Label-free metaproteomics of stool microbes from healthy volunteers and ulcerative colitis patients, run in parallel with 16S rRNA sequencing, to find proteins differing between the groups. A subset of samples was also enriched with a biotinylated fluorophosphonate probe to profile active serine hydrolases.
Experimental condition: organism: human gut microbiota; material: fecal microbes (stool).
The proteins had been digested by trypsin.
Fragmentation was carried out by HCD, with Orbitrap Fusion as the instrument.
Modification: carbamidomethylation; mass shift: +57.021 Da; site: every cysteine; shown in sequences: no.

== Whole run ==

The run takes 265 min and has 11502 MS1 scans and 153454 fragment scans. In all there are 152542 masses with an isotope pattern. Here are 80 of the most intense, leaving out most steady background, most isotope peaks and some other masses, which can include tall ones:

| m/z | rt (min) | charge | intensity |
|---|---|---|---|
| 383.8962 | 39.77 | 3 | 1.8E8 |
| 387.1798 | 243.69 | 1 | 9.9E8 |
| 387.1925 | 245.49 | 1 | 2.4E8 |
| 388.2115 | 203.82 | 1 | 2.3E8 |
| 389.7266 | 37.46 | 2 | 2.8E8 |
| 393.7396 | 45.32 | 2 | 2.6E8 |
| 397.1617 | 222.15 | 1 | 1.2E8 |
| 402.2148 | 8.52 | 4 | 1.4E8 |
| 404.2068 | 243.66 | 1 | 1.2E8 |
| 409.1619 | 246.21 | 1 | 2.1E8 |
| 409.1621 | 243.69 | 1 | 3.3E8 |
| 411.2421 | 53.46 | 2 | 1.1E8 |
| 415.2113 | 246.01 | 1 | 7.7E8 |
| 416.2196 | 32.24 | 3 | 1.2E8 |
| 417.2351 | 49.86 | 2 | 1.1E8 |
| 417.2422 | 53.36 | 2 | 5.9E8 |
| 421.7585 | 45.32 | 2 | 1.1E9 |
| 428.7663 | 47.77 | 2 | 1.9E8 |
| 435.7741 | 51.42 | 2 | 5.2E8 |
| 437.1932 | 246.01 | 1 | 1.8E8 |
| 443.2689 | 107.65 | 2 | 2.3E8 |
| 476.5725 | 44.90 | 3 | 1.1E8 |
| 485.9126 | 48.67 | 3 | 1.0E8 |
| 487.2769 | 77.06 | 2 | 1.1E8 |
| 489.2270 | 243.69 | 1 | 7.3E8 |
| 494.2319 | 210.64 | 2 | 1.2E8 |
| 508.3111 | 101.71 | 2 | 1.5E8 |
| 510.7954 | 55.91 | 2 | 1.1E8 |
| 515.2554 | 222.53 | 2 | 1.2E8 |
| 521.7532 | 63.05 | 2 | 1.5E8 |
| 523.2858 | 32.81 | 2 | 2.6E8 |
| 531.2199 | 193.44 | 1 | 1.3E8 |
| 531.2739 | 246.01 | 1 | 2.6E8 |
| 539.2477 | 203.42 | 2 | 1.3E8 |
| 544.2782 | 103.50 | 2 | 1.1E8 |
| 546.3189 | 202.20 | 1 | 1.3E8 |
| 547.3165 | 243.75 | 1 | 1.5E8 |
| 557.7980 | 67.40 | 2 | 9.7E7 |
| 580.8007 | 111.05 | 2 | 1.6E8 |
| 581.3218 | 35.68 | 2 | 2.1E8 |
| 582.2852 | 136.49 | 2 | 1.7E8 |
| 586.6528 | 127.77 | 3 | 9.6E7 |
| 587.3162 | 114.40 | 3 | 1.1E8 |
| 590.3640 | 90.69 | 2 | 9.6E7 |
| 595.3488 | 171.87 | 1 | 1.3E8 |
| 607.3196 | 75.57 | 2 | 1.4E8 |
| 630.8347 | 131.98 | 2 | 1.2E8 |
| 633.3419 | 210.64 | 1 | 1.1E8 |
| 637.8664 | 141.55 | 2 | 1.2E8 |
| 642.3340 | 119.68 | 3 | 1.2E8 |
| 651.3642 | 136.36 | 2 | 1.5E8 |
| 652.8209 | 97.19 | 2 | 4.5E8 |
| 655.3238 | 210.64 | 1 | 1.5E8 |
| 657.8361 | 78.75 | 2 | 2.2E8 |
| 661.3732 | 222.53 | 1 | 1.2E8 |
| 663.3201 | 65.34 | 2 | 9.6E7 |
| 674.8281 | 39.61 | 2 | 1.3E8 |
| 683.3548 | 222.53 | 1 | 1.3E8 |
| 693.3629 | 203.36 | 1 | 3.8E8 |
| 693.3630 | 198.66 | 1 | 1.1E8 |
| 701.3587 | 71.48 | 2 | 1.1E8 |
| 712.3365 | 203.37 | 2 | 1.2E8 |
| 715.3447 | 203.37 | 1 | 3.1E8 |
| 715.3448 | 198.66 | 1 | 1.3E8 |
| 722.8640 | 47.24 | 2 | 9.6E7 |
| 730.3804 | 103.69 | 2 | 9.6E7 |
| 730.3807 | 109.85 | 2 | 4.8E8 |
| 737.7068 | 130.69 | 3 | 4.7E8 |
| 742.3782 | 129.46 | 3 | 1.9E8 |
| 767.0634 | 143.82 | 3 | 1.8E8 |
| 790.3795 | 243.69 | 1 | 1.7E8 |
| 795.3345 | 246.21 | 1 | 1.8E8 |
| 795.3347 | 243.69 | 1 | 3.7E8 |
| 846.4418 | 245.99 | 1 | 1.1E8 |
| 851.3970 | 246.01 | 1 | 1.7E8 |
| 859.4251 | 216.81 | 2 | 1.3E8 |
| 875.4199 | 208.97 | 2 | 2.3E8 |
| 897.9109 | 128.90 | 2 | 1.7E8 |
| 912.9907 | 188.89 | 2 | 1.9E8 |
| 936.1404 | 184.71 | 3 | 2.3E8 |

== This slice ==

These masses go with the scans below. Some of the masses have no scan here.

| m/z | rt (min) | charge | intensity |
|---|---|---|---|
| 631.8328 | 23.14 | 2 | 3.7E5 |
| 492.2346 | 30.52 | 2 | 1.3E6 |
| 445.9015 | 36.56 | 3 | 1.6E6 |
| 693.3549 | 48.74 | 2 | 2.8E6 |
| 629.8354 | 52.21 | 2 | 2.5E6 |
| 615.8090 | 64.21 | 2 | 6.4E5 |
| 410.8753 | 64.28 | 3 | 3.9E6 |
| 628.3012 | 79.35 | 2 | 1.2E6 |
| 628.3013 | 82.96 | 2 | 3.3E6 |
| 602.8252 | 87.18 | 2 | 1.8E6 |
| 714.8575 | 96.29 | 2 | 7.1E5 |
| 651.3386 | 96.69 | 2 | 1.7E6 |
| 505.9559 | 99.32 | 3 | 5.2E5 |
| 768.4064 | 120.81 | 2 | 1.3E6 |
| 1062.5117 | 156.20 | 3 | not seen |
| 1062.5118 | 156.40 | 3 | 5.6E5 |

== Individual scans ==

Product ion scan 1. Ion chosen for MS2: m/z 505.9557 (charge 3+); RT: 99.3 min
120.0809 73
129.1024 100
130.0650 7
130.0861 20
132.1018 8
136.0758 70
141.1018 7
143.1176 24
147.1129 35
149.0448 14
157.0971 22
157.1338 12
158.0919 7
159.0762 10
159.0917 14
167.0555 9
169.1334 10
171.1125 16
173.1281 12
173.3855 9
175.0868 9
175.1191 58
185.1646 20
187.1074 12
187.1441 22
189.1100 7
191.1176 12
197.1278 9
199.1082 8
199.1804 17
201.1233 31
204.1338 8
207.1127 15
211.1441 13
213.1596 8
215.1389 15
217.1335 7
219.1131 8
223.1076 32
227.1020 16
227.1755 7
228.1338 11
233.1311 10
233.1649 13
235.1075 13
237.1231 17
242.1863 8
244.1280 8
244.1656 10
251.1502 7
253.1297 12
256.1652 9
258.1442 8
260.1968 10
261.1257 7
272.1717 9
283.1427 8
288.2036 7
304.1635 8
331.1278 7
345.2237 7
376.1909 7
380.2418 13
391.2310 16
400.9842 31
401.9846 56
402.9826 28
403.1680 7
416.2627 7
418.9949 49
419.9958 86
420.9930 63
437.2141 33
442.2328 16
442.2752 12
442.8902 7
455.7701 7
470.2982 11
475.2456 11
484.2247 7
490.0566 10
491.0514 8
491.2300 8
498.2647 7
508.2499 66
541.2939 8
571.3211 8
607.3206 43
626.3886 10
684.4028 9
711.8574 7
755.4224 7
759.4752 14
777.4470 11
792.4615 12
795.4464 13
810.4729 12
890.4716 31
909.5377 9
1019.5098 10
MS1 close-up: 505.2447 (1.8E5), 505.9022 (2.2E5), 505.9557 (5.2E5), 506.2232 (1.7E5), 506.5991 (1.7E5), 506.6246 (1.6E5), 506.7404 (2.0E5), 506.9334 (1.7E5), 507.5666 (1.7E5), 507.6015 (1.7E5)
Labelled peaks: 175.12 y1 +R | 437.21 y3 +FD | 219.11 y3²⁺ | 508.25 y4 +A | 607.32 y5 +V | 304.16 y5²⁺ | 890.47 y8 +PSV | 1019.51 y9 +E | 157.10 b2 +GV | 256.17 b3 +V | 626.39 b6 +LKE | 810.47 b8 +PS | 909.54 b9 +V | 158.09 y1-NH3 | 491.23 y4-NH3 | 792.46 b8-H2O | 129.10 a2 | 442.23 internal KEPS | 470.30 internal VLKE | 120.08 imm. F
Proposed sequence: GVVLKEPSVVAFDR
P(correct): 99%

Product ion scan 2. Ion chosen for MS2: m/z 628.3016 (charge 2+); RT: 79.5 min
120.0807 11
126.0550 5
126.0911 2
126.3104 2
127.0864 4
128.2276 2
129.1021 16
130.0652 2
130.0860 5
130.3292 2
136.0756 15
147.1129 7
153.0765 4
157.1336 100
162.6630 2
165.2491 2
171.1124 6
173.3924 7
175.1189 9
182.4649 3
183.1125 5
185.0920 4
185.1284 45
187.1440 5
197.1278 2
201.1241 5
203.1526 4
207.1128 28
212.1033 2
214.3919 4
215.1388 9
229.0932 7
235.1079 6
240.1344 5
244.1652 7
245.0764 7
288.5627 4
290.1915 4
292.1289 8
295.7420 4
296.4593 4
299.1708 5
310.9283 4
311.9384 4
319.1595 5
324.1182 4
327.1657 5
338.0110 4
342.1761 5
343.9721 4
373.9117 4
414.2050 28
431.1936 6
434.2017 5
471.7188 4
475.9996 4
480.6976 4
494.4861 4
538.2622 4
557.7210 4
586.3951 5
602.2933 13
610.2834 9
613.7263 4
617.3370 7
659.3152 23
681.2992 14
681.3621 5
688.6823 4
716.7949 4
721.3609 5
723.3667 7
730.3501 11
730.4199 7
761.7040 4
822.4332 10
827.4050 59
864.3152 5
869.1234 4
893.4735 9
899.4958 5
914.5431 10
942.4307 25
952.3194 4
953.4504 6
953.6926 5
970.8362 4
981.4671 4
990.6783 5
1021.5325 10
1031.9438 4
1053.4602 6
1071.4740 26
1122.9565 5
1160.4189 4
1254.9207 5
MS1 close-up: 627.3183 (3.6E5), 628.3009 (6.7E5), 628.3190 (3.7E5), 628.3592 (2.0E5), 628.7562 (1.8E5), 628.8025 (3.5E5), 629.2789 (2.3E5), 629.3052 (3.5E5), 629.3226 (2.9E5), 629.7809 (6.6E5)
Labelled peaks: 147.11 y1 +K | 319.16 y3 +GD | 602.29 y5 +PW | 659.32 y6 +G | 730.35 y7 +A | 827.41 y8 +P | 414.21 y8²⁺ | 942.43 y9 +D | 471.72 y9²⁺ | 1071.47 y10 +E | 185.13 b2 +AI | 129.10 y1-H2O | 130.09 y1-NH3 | 1053.46 y10-H2O | 157.13 a2 | 245.08 internal ED
Proposed sequence: AIEDPAGPWGDK
P(correct): 99%

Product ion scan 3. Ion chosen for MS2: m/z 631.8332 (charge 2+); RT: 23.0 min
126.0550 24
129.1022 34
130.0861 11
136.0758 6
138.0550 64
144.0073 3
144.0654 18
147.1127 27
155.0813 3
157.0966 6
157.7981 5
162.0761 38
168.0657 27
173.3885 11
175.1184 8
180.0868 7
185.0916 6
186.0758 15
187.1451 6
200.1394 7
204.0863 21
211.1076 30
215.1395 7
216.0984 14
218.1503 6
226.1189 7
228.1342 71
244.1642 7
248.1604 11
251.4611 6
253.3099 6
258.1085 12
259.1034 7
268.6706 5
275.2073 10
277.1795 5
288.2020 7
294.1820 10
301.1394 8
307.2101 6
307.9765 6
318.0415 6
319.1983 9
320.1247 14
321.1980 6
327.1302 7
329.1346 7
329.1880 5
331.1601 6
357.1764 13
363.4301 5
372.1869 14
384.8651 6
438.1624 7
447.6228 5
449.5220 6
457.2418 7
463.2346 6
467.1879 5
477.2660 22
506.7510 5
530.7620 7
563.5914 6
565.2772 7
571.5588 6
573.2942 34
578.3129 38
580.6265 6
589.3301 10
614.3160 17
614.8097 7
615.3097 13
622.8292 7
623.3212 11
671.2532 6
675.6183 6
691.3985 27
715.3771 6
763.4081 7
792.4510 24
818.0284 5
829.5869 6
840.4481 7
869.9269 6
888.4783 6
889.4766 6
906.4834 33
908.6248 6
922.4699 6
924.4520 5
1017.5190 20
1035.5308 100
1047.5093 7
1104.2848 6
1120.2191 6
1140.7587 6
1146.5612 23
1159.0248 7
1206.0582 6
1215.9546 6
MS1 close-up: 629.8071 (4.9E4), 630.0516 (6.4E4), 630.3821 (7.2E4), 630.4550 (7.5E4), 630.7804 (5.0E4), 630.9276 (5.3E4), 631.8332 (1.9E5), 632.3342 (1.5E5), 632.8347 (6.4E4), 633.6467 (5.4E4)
Labelled peaks: 147.11 y1 +K | 248.16 y2 +T | 319.20 y3 +A | 477.27 y5 +GT | 578.31 y6 +T | 691.40 y7 +L | 792.45 y8 +T | 906.48 y9 +N | 1035.53 y10 +E | 228.13 b2 +VQ | 357.18 b3 +E | 129.10 y1-H2O | 130.09 y1-NH3 | 888.48 y9-H2O | 1017.52 y10-H2O | 1146.56 y11-NH3 | 573.29 y11-H2O²⁺ | 211.11 b2-NH3 | 200.14 a2 | 622.83 parent-H2O²⁺ | 623.32 parent-NH3²⁺ | 187.15 internal TL-CO | 215.14 internal TL | 216.10 internal NT | 258.11 internal QE | 331.16 internal TGTA | 889.48 y9-H2O iso1
Proposed sequence: VQENTLTGTATK
P(correct): 99%

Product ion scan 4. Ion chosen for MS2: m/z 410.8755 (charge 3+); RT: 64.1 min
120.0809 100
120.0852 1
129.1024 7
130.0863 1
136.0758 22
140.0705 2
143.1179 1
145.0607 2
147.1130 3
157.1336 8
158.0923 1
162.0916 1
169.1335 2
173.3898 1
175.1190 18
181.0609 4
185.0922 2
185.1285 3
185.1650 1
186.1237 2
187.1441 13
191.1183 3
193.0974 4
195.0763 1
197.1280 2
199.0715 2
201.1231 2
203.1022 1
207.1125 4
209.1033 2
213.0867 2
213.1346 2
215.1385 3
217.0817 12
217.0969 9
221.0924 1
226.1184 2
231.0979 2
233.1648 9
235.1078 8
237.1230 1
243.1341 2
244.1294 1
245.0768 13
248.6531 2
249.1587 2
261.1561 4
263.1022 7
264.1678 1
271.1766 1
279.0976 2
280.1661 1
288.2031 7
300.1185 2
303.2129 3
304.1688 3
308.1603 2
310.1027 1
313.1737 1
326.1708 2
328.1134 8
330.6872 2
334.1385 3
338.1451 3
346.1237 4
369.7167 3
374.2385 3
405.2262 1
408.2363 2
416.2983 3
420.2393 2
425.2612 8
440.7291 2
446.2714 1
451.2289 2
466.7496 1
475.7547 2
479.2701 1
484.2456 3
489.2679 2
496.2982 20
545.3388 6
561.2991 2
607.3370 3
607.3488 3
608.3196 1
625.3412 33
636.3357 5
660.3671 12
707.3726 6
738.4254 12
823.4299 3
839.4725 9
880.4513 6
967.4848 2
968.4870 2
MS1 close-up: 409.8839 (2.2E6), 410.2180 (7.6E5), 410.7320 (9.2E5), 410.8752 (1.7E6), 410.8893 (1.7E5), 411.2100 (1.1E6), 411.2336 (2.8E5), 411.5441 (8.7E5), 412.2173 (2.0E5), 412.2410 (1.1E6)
Labelled peaks: 175.12 y1 +R | 288.20 y2 +I | 425.26 y3 +H | 213.13 y3²⁺ | 496.30 y4 +A | 248.65 y4²⁺ | 625.34 y5 +E | 313.17 y5²⁺ | 738.43 y6 +I | 369.72 y6²⁺ | 839.47 y7 +T | 420.24 y7²⁺ | 263.10 b2 +FD | 158.09 y1-NH3 | 271.18 y2-NH3 | 408.24 y3-NH3 | 479.27 y4-NH3 | 608.32 y5-NH3 | 304.17 y5-H2O²⁺ | 475.75 y8-H2O²⁺ | 235.11 a2 | 187.14 internal TI-CO | 197.13 internal TI-H2O | 203.10 internal ET-CO | 209.10 internal AH | 213.09 internal ET-H2O | 215.14 internal TI | 217.08 internal DE-CO | 231.10 internal ET | 243.13 internal IE | 245.08 internal DE | 328.11 internal DET-H2O | 338.15 internal EAH | 346.12 internal DET | 451.23 internal IEAH | 120.08 imm. F
Proposed sequence: FDETIEAHIR
P(correct): 99%

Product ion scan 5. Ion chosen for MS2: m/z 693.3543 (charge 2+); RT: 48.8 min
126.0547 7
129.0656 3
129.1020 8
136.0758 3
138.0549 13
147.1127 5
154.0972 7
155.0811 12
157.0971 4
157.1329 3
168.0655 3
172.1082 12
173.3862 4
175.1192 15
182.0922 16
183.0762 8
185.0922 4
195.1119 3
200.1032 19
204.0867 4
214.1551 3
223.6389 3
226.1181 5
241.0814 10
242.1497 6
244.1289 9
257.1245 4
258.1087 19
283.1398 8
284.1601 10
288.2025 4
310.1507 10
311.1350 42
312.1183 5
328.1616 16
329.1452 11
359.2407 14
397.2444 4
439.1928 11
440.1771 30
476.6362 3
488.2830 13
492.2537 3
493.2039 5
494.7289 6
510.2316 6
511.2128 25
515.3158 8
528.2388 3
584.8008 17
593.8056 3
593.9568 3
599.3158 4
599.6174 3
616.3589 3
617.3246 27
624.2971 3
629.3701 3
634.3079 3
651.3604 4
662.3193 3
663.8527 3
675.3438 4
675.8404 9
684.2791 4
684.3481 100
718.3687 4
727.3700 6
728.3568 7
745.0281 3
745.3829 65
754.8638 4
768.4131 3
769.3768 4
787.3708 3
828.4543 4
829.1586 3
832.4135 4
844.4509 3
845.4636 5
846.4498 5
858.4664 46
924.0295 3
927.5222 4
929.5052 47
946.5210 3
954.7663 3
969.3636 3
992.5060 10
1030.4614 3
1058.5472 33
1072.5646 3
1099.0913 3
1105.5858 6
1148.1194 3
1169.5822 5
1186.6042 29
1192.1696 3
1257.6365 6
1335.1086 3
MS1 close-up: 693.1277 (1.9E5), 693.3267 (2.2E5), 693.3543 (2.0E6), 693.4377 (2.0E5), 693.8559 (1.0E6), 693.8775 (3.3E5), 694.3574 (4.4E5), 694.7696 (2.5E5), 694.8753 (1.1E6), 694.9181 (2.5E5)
Labelled peaks: 175.12 y1 +R | 288.20 y2 +I | 359.24 y3 +A | 488.28 y4 +E | 617.32 y5 +E | 745.38 y6 +Q | 858.47 y7 +I | 929.51 y8 +A | 1058.55 y9 +E | 1186.60 y10 +Q | 593.81 y10²⁺ | 1257.64 y11 +A | 200.10 b2 +QA | 328.16 b3 +Q | 528.24 b5 +EA | 769.38 b7 +IQ | 599.32 y5-H2O | 727.37 y6-H2O | 728.36 y6-NH3 | 1169.58 y10-NH3 | 584.80 y10-H2O²⁺ | 182.09 b2-H2O | 183.08 b2-NH3 | 310.15 b3-H2O | 311.14 b3-NH3 | 439.19 b4-H2O | 440.18 b4-NH3 | 510.23 b5-H2O | 511.21 b5-NH3 | 624.30 b6-NH3 | 172.11 a2 | 684.35 parent-H2O²⁺ | 214.16 internal IQ-CO | 242.15 internal IQ | 258.11 internal QE | 329.15 internal AQE
Proposed sequence: QAQEAIQEEAIR
P(correct): 99%

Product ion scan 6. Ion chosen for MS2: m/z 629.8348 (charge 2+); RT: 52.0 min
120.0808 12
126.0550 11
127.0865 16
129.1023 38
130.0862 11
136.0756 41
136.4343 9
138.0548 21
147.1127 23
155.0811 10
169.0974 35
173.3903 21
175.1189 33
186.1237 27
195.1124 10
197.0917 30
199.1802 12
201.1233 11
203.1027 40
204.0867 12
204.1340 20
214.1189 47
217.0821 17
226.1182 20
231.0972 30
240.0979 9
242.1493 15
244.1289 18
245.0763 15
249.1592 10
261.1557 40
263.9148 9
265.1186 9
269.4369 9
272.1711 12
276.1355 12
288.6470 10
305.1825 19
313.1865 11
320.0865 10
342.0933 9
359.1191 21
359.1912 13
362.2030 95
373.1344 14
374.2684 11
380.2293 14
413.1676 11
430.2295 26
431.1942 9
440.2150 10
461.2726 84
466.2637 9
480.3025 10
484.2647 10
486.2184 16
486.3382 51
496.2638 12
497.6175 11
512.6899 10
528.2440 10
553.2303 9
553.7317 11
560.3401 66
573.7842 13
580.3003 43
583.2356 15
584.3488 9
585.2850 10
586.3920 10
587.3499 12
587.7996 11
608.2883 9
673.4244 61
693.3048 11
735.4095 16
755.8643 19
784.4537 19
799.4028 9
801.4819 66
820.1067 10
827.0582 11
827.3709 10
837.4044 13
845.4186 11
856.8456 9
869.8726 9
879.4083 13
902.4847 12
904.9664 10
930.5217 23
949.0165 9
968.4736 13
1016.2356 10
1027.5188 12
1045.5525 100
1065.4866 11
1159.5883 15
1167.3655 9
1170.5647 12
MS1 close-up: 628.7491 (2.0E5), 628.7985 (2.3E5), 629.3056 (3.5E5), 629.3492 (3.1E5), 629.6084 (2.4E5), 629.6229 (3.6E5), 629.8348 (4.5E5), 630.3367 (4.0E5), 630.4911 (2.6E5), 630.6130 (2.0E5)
Labelled peaks: 147.11 y1 +K | 204.13 y2 +G | 261.16 y3 +G | 362.20 y4 +T | 461.27 y5 +V | 560.34 y6 +V | 673.42 y7 +L | 801.48 y8 +Q | 930.52 y9 +E | 1045.55 y10 +D | 1159.59 y11 +N | 580.30 y11²⁺ | 214.12 b2 +VN | 129.10 y1-H2O | 130.09 y1-NH3 | 244.13 y3-NH3 | 784.45 y8-NH3 | 197.09 b2-NH3 | 186.12 a2 | 201.12 internal VT | 217.08 internal DE-CO | 242.15 internal QL | 245.08 internal DE | 359.12 internal NDE | 373.13 internal DEQ | 486.22 internal DEQL
Proposed sequence: VNDEQLVVTGGK
P(correct): 99%

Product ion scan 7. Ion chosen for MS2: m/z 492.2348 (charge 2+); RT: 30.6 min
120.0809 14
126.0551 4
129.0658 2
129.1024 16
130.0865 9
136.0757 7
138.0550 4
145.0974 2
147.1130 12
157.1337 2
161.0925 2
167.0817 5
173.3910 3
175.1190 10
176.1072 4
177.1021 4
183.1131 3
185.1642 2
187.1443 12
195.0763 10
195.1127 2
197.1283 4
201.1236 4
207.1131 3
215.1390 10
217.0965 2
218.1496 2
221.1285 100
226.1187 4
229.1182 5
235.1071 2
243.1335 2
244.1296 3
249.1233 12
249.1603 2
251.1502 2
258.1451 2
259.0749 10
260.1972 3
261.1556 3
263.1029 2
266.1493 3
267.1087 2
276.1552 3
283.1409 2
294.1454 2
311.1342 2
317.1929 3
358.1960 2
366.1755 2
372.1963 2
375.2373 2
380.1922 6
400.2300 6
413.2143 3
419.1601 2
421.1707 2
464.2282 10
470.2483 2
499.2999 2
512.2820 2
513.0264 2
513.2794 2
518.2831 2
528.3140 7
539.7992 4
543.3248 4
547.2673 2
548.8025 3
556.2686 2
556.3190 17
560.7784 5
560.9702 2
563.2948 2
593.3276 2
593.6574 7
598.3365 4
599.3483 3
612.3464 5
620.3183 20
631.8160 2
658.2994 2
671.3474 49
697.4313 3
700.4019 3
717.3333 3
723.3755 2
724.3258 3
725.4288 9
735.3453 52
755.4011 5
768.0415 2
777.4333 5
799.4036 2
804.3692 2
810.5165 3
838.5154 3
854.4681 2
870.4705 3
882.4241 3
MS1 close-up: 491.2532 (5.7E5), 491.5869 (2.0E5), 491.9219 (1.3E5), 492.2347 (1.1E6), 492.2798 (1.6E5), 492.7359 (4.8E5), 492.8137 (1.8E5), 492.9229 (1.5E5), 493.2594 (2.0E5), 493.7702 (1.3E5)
Labelled peaks: 175.12 y1 +R | 317.19 y3 +AA | 464.23 y4 +M[+15.9949] | 563.29 y5 +V | 620.32 y6 +G | 735.35 y7 +D | 249.12 b2 +TF | 421.17 b4 +DG | 400.23 y4-CH4SO | 499.30 y5-CH4SO | 556.32 y6-CH4SO | 671.35 y7-CH4SO | 717.33 y7-H2O | 221.13 a2 | 419.16 internal DGVM[+15.9949] | 120.08 imm. F
Proposed sequence: TFDGVM[+15.9949]AAR
P(correct): 99%

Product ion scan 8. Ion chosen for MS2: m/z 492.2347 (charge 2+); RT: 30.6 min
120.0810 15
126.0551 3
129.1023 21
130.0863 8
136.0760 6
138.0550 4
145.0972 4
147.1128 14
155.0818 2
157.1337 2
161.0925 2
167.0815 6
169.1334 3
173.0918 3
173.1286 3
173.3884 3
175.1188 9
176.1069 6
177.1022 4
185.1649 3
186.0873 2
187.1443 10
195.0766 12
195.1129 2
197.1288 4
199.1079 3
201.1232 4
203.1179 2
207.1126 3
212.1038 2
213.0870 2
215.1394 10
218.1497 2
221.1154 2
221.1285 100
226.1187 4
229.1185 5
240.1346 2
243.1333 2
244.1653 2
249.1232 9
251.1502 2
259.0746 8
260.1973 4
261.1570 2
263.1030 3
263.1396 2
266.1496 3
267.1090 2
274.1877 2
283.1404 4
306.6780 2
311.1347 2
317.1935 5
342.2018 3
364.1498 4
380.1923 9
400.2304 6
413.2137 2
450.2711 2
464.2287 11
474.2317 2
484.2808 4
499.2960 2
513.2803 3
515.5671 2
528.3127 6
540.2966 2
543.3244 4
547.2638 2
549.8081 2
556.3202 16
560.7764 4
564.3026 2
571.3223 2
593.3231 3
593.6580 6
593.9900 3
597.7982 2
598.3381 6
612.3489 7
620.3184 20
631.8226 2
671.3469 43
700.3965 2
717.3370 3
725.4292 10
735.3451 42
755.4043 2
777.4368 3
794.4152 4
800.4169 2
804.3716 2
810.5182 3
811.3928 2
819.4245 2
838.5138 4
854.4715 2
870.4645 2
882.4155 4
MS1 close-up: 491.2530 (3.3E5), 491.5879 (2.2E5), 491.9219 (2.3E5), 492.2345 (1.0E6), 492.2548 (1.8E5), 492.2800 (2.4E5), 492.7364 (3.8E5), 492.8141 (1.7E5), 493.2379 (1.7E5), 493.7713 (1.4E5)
The same precursor as scan 7 and at about the same time. Recurring here: scan 7's b2, y1, y3, y4, y6 and y7.
Labelled peaks: 175.12 y1 +R | 317.19 y3 +AA | 464.23 y4 +M[+15.9949] | 620.32 y6 +GV | 735.35 y7 +D | 882.42 y8 +F | 249.12 b2 +TF | 364.15 b3 +D | 400.23 y4-CH4SO | 499.30 y5-CH4SO | 556.32 y6-CH4SO | 671.35 y7-CH4SO | 717.34 y7-H2O | 221.13 a2 | 120.08 imm. F
Proposed sequence: TFDGVM[+15.9949]AAR
P(correct): 99%

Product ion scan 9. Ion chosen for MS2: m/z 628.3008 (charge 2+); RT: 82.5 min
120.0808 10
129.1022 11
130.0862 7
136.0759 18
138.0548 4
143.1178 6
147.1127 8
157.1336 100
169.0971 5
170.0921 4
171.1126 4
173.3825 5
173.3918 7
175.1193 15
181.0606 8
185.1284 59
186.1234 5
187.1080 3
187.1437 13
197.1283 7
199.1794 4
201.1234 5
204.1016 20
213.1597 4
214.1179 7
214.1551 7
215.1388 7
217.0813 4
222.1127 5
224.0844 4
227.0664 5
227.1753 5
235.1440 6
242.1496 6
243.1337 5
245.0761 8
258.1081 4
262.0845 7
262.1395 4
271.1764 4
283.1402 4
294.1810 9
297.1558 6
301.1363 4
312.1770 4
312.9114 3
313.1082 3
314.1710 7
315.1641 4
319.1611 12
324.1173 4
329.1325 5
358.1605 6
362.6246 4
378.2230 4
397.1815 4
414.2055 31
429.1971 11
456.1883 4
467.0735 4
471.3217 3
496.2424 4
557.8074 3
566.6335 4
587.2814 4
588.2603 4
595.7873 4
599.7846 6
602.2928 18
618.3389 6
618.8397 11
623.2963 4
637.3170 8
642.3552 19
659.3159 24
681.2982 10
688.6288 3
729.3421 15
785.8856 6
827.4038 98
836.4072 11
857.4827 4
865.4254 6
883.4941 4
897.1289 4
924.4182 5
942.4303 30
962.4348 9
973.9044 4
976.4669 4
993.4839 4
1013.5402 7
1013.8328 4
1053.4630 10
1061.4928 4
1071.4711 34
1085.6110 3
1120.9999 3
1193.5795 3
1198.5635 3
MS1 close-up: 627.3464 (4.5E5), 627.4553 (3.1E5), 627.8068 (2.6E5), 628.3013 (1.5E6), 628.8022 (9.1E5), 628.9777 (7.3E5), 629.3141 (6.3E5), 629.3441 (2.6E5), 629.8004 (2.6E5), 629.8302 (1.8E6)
The same precursor as scan 2, but 3 min later. The peaks in common include scan 2's y1, y3, y5, y6, y8, y8²⁺, y9 and y10.
Labelled peaks: 147.11 y1 +K | 262.14 y2 +D | 319.16 y3 +G | 602.29 y5 +PW | 659.32 y6 +G | 827.40 y8 +PA | 414.21 y8²⁺ | 942.43 y9 +D | 1071.47 y10 +E | 185.13 b2 +AI | 314.17 b3 +E | 429.20 b4 +D | 129.10 y1-H2O | 130.09 y1-NH3 | 924.42 y9-H2O | 1053.46 y10-H2O | 157.13 a2 | 169.10 internal PA | 215.14 internal IE-CO | 217.08 internal ED-CO | 227.07 internal ED-H2O | 243.13 internal IE | 245.08 internal ED | 358.16 internal IED | 456.19 internal PWGD
Proposed sequence: AIEDPAGPWGDK
P(correct): 99%

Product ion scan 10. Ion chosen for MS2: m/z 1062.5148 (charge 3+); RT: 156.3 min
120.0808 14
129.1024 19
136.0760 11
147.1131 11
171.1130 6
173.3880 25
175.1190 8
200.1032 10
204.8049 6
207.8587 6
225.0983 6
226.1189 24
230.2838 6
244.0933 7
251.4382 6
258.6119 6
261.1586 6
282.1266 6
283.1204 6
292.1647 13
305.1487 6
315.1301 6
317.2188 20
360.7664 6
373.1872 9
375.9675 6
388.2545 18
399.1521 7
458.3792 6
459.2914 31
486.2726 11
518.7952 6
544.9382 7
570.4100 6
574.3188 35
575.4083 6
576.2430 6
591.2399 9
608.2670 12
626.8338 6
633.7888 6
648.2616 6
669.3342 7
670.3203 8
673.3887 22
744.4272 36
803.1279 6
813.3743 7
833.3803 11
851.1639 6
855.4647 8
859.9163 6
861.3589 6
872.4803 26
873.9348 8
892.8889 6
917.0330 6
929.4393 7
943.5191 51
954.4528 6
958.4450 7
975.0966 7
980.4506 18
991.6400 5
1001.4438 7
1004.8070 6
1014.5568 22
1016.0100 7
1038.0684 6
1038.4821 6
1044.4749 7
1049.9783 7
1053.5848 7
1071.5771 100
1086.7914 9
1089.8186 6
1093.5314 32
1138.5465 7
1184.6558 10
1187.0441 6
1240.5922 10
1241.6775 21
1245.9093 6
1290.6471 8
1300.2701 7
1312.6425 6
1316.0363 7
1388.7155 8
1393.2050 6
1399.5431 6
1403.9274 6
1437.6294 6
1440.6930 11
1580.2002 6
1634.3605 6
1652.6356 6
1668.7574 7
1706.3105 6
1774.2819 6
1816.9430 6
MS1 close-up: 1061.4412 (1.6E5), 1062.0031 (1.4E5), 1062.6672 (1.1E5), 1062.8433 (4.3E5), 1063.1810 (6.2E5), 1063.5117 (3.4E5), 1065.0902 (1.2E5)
Labelled peaks: 147.11 y1 +K | 317.22 y3 +GL | 388.25 y4 +A | 459.29 y5 +A | 574.32 y6 +D | 673.39 y7 +V | 744.43 y8 +A | 872.48 y9 +Q | 943.52 y10 +A | 1014.56 y11 +A | 1071.58 y12 +G | 1184.66 y13 +L | 1241.68 y14 +G | 1388.72 y15 +M[+15.9949] | 292.16 b2 +YK | 608.27 b5 +SDN | 833.38 b7 +PQ | 980.45 b8 +F | 1093.53 b9 +I | 1240.59 b10 +F | 1668.76 b14 | 1001.44 b17²⁺ +EM[+15.9949]G | 129.10 y1-H2O | 855.46 y9-NH3 | 1053.58 y12-H2O | 929.44 y19-NH3²⁺ | 1038.48 y21-NH3²⁺ | 591.24 b5-NH3 | 171.11 internal GL | 200.10 internal AQ | 226.12 internal PQ | 261.16 internal FI | 315.13 internal DAAG | 373.19 internal PQF | 486.27 internal PQFI | 120.08 imm. F | 136.08 imm. Y
Proposed sequence: YKSDNPQFIFAQNDEM[+15.9949]GLGAAQAVDAAGLK
P(correct): 99%

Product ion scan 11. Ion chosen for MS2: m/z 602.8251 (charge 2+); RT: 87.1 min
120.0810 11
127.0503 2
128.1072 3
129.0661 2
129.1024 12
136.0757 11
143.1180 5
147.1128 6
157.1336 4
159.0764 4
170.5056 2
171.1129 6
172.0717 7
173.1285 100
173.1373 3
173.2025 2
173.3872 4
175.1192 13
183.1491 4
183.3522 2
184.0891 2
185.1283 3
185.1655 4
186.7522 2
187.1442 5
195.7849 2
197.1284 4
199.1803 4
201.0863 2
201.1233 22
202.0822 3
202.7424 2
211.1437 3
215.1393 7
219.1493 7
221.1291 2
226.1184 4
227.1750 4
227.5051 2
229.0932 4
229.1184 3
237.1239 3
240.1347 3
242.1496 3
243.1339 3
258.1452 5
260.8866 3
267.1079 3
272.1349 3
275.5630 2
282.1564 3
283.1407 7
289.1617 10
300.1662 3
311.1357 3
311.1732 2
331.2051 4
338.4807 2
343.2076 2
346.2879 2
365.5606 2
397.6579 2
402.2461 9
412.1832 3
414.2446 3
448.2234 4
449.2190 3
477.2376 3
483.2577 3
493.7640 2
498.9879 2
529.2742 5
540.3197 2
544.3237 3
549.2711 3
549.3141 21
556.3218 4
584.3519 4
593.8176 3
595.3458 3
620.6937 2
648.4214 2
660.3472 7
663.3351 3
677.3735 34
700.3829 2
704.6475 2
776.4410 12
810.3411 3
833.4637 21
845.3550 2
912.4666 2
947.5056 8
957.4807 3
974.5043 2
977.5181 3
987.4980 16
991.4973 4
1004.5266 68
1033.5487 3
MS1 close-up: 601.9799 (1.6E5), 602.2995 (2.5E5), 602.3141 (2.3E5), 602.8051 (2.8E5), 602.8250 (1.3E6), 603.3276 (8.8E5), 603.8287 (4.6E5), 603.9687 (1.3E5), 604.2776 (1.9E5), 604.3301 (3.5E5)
Labelled peaks: 175.12 y1 +R | 289.16 y2 +N | 402.25 y3 +L | 549.31 y4 +F | 677.37 y5 +Q | 776.44 y6 +V | 833.46 y7 +G | 947.51 y8 +N | 1004.53 y9 +G | 201.12 b2 +SI | 258.15 b3 +G | 272.13 y2-NH3 | 660.35 y5-NH3 | 987.50 y9-NH3 | 240.13 b3-H2O | 412.18 b5-NH3 | 173.13 a2 | 593.82 parent-H2O²⁺ | 143.12 internal IG-CO | 171.11 internal IG | 172.07 internal GN | 229.09 internal GNG | 120.08 imm. F
Proposed sequence: SIGNGVQFLNR
P(correct): 99%

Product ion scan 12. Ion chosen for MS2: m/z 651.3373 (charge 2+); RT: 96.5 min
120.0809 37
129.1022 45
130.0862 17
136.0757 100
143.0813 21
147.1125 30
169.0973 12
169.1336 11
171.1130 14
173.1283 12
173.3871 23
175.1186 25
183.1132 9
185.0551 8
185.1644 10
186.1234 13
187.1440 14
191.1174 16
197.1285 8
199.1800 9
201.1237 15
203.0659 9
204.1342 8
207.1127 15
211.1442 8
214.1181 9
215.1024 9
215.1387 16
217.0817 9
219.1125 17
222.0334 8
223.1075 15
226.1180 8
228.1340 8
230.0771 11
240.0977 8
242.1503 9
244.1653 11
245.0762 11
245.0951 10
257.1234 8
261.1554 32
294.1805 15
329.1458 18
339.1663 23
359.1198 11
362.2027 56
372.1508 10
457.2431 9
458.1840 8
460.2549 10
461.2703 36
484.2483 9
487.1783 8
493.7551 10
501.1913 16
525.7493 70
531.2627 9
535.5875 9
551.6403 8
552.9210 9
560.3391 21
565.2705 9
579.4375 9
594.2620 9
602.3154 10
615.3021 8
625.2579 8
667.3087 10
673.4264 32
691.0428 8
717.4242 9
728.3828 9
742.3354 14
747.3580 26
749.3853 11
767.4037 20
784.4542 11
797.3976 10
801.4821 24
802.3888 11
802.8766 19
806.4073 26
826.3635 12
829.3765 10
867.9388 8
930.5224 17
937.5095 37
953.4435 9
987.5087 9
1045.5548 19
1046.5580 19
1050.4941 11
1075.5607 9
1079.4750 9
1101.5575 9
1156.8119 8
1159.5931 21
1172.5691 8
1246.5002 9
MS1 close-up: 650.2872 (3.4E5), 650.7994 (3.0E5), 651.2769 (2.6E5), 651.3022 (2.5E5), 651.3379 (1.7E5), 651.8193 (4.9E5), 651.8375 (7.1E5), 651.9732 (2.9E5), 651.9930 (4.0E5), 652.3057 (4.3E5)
Against scan 6, this peptide measures about 43.01 Da heavier. The peaks in common include that scan's y4, y5, y6, y7, y8, y9, y10 and y11. Moved by the same mass: that scan's b2 to 257.12.
Labelled peaks: 147.11 y1 +K | 204.13 y2 +G | 261.16 y3 +G | 362.20 y4 +T | 461.27 y5 +V | 560.34 y6 +V | 673.43 y7 +L | 801.48 y8 +Q | 930.52 y9 +E | 1045.55 y10 +D | 1159.59 y11 +N | 143.08 b1 +[+43.0058]-V | 257.12 b2 +N | 372.15 b3 +D | 501.19 b4 +E | 742.34 b6 +QL | 129.10 y1-H2O | 130.09 y1-NH3 | 186.12 y2-H2O | 784.45 y8-NH3 | 240.10 b2-NH3 | 359.12 internal NDE | 487.18 internal NDEQ | 1046.56 y10 iso1
Proposed sequence: [+43.0058]-VNDEQLVVTGGK
P(correct): 90%

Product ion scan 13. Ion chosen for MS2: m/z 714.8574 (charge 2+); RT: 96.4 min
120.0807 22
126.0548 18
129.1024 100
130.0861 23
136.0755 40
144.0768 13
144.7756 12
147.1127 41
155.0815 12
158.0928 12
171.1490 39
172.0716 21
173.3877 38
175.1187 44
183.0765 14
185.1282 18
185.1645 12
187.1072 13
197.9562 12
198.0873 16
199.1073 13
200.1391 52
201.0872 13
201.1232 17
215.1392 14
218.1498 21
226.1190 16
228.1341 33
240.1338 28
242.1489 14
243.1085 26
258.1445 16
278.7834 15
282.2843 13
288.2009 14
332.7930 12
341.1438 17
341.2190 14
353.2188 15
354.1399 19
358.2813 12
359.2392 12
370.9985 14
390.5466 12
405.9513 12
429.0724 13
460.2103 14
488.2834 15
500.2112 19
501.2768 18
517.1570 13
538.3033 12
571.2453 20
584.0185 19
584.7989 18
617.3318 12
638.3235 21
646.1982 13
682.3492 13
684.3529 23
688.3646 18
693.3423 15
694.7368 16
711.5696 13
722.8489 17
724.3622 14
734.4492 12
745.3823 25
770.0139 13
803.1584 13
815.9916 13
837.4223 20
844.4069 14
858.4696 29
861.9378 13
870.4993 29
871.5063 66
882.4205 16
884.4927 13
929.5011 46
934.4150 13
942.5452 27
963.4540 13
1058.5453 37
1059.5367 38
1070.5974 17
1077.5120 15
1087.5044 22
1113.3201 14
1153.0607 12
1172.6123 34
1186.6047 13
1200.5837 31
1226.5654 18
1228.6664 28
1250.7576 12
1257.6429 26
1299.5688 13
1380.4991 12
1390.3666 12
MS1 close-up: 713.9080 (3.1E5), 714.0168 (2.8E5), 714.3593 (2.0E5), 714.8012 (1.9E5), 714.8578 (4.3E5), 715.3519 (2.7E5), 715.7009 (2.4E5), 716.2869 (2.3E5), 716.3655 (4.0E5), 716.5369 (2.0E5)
Relative to scan 5, the neutral mass is about 43.01 Da heavier. Shared peaks include scan 5's y3, y4, y6, y7, y8, y9, y10 and y11. Shifted by that mass: scan 5's b2 to 243.11, b5 to 571.25.
Labelled peaks: 175.12 y1 +R | 288.20 y2 +I | 359.24 y3 +A | 488.28 y4 +E | 745.38 y6 +QE | 858.47 y7 +I | 929.50 y8 +A | 1058.55 y9 +E | 1186.60 y10 +Q | 1257.64 y11 +A | 172.07 b1 +[+43.0058]-Q | 243.11 b2 +A | 500.21 b4 +QE | 571.25 b5 +A | 158.09 y1-NH3 | 584.80 y10-H2O²⁺ | 354.14 b3-NH3 | 144.08 a1
Proposed sequence: [+43.0058]-QAQEAIQEEAIR
P(correct): 90%

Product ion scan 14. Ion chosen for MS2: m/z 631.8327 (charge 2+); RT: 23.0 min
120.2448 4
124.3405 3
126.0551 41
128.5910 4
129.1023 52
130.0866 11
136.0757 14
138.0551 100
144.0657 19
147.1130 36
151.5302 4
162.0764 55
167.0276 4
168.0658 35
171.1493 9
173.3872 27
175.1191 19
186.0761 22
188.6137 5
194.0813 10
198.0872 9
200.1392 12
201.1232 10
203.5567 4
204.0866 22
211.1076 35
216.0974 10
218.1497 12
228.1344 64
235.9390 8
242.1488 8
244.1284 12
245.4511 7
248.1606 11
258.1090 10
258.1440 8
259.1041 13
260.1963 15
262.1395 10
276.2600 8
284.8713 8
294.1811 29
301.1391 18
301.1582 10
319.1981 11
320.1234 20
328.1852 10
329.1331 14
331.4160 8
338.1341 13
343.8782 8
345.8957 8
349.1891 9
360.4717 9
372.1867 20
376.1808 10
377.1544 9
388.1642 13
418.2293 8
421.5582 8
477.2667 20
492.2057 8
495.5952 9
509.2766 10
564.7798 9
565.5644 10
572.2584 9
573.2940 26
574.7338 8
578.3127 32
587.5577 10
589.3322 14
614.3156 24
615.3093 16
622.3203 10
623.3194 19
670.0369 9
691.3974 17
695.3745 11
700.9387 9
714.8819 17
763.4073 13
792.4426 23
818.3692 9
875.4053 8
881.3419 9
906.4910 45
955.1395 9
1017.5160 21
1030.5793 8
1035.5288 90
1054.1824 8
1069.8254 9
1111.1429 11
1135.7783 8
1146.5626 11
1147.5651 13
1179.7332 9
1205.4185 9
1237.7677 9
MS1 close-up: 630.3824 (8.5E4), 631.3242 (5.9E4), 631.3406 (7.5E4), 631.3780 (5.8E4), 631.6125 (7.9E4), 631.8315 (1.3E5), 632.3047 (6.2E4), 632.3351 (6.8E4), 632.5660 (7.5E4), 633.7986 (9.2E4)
The same precursor as scan 3 and at about the same time. Recurring here: scan 3's y2, y3, y5, y6, y7, y8, y9 and y10.
Labelled peaks: 147.11 y1 +K | 248.16 y2 +T | 319.20 y3 +A | 477.27 y5 +GT | 578.31 y6 +T | 691.40 y7 +L | 792.44 y8 +T | 906.49 y9 +N | 1035.53 y10 +E | 228.13 b2 +VQ | 129.10 y1-H2O | 130.09 y1-NH3 | 1017.52 y10-H2O | 1146.56 y11-NH3 | 573.29 y11-H2O²⁺ | 211.11 b2-NH3 | 200.14 a2 | 623.32 parent-NH3²⁺ | 1147.57 y11-NH3 iso1
Proposed sequence: VQENTLTGTATK
P(correct): 99%

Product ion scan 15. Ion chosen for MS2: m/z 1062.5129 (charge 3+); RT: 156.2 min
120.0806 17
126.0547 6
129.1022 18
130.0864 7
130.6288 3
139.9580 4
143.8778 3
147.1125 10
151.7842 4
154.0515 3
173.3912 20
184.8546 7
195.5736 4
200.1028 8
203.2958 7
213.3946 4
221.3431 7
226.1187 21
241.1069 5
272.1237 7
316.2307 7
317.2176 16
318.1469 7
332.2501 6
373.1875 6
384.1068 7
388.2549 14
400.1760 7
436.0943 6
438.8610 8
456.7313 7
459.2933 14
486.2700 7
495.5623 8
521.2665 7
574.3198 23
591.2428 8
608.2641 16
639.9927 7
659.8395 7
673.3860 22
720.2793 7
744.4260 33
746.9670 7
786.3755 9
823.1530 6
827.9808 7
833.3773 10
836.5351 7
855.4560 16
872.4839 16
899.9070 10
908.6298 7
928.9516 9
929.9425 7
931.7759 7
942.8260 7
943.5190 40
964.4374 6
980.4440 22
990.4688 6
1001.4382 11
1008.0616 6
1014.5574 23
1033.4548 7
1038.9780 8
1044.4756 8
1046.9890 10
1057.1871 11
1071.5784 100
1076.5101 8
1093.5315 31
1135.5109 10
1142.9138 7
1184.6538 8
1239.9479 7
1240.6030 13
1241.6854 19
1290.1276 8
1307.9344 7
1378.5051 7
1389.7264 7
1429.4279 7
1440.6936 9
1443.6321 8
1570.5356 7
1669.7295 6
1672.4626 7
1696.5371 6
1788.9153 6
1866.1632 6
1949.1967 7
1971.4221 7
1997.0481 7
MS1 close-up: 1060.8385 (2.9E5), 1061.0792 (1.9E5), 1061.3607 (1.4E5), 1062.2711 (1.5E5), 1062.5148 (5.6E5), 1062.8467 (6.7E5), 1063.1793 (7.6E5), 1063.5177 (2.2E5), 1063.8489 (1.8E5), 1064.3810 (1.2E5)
Same precursor as scan 10 and at about the same time. Recurring here: scan 10's y7, y8, y9, y10, y11, y12, y13 and y14.
Labelled peaks: 147.11 y1 +K | 317.22 y3 +GL | 388.25 y4 +A | 459.29 y5 +A | 574.32 y6 +D | 673.39 y7 +V | 744.43 y8 +A | 872.48 y9 +Q | 943.52 y10 +A | 1014.56 y11 +A | 1071.58 y12 +G | 1184.65 y13 +L | 1241.69 y14 +G | 608.26 b5 | 833.38 b7 +PQ | 980.44 b8 +F | 1093.53 b9 +I | 1240.60 b10 +F | 1001.44 b17²⁺ | 129.10 y1-H2O | 130.09 y1-NH3 | 855.46 y9-NH3 | 928.95 y19-H2O²⁺ | 591.24 b5-NH3 | 1076.51 b9-NH3 | 200.10 internal AQ | 226.12 internal PQ | 318.15 internal M[+15.9949]GL | 373.19 internal PQF | 486.27 internal PQFI | 120.08 imm. F
Proposed sequence: YKSDNPQFIFAQNDEM[+15.9949]GLGAAQAVDAAGLK
P(correct): 99%

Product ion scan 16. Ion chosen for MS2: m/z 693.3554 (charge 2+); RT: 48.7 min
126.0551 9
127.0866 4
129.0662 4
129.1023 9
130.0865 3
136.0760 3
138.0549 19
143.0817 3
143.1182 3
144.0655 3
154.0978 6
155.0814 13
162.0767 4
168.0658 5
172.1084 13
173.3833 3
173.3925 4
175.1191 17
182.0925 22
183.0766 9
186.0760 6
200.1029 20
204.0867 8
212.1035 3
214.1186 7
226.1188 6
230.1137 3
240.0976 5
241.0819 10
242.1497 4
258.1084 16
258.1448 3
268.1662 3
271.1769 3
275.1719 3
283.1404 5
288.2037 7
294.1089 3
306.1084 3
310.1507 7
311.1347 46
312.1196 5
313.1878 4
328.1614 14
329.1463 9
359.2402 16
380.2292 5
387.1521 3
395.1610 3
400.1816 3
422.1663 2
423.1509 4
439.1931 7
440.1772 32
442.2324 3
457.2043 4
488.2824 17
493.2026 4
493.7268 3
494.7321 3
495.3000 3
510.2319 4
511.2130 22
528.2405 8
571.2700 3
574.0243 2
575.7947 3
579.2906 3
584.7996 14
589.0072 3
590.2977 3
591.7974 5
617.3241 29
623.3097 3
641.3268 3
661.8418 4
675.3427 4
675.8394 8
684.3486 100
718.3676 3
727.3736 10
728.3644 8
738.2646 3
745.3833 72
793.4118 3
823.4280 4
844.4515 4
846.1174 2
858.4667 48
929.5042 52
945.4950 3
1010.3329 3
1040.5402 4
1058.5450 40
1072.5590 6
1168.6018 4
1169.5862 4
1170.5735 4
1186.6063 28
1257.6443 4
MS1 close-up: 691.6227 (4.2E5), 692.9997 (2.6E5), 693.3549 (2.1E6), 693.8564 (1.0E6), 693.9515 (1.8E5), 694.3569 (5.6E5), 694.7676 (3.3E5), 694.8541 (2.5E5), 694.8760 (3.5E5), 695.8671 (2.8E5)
The same precursor as scan 5 and at about the same time. Recurring here: scan 5's y4, y5, y6, y7, y8, y9, y10 and y11.
Labelled peaks: 175.12 y1 +R | 288.20 y2 +I | 359.24 y3 +A | 488.28 y4 +E | 617.32 y5 +E | 745.38 y6 +Q | 858.47 y7 +I | 929.50 y8 +A | 1058.55 y9 +E | 1186.61 y10 +Q | 1257.64 y11 +A | 200.10 b2 +QA | 328.16 b3 +Q | 457.20 b4 +E | 528.24 b5 +A | 641.33 b6 +I | 271.18 y2-NH3 | 727.37 y6-H2O | 1040.54 y9-H2O | 1168.60 y10-H2O | 1169.59 y10-NH3 | 584.80 y10-H2O²⁺ | 182.09 b2-H2O | 183.08 b2-NH3 | 310.15 b3-H2O | 311.13 b3-NH3 | 439.19 b4-H2O | 440.18 b4-NH3 | 510.23 b5-H2O | 511.21 b5-NH3 | 623.31 b6-H2O | 172.11 a2 | 684.35 parent-H2O²⁺ | 230.11 internal QE-CO | 240.10 internal QE-H2O | 242.15 internal IQ | 258.11 internal QE | 313.19 internal AIQ | 329.15 internal AQE | 387.15 internal QEE | 400.18 internal AQEA | 442.23 internal QEAI
Proposed sequence: QAQEAIQEEAIR
P(correct): 99%

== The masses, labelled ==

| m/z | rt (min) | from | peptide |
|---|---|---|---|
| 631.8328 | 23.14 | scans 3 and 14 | VQENTLTGTATK |
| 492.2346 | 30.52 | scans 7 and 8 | TFDGVM[+15.9949]AAR |
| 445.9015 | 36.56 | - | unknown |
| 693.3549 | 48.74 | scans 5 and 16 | QAQEAIQEEAIR |
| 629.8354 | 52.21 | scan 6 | VNDEQLVVTGGK |
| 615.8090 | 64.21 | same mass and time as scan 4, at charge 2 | FDETIEAHIR |
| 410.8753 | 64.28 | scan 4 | FDETIEAHIR |
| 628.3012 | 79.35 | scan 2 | AIEDPAGPWGDK |
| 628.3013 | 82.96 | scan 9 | AIEDPAGPWGDK |
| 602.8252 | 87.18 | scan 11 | SIGNGVQFLNR |
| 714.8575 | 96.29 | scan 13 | [+43.0058]-QAQEAIQEEAIR |
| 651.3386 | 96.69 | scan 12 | [+43.0058]-VNDEQLVVTGGK |
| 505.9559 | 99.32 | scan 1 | GVVLKEPSVVAFDR |
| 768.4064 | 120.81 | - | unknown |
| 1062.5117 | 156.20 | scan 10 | YKSDNPQFIFAQNDEM[+15.9949]GLGAAQAVDAAGLK |
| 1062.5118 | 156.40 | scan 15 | YKSDNPQFIFAQNDEM[+15.9949]GLGAAQAVDAAGLK |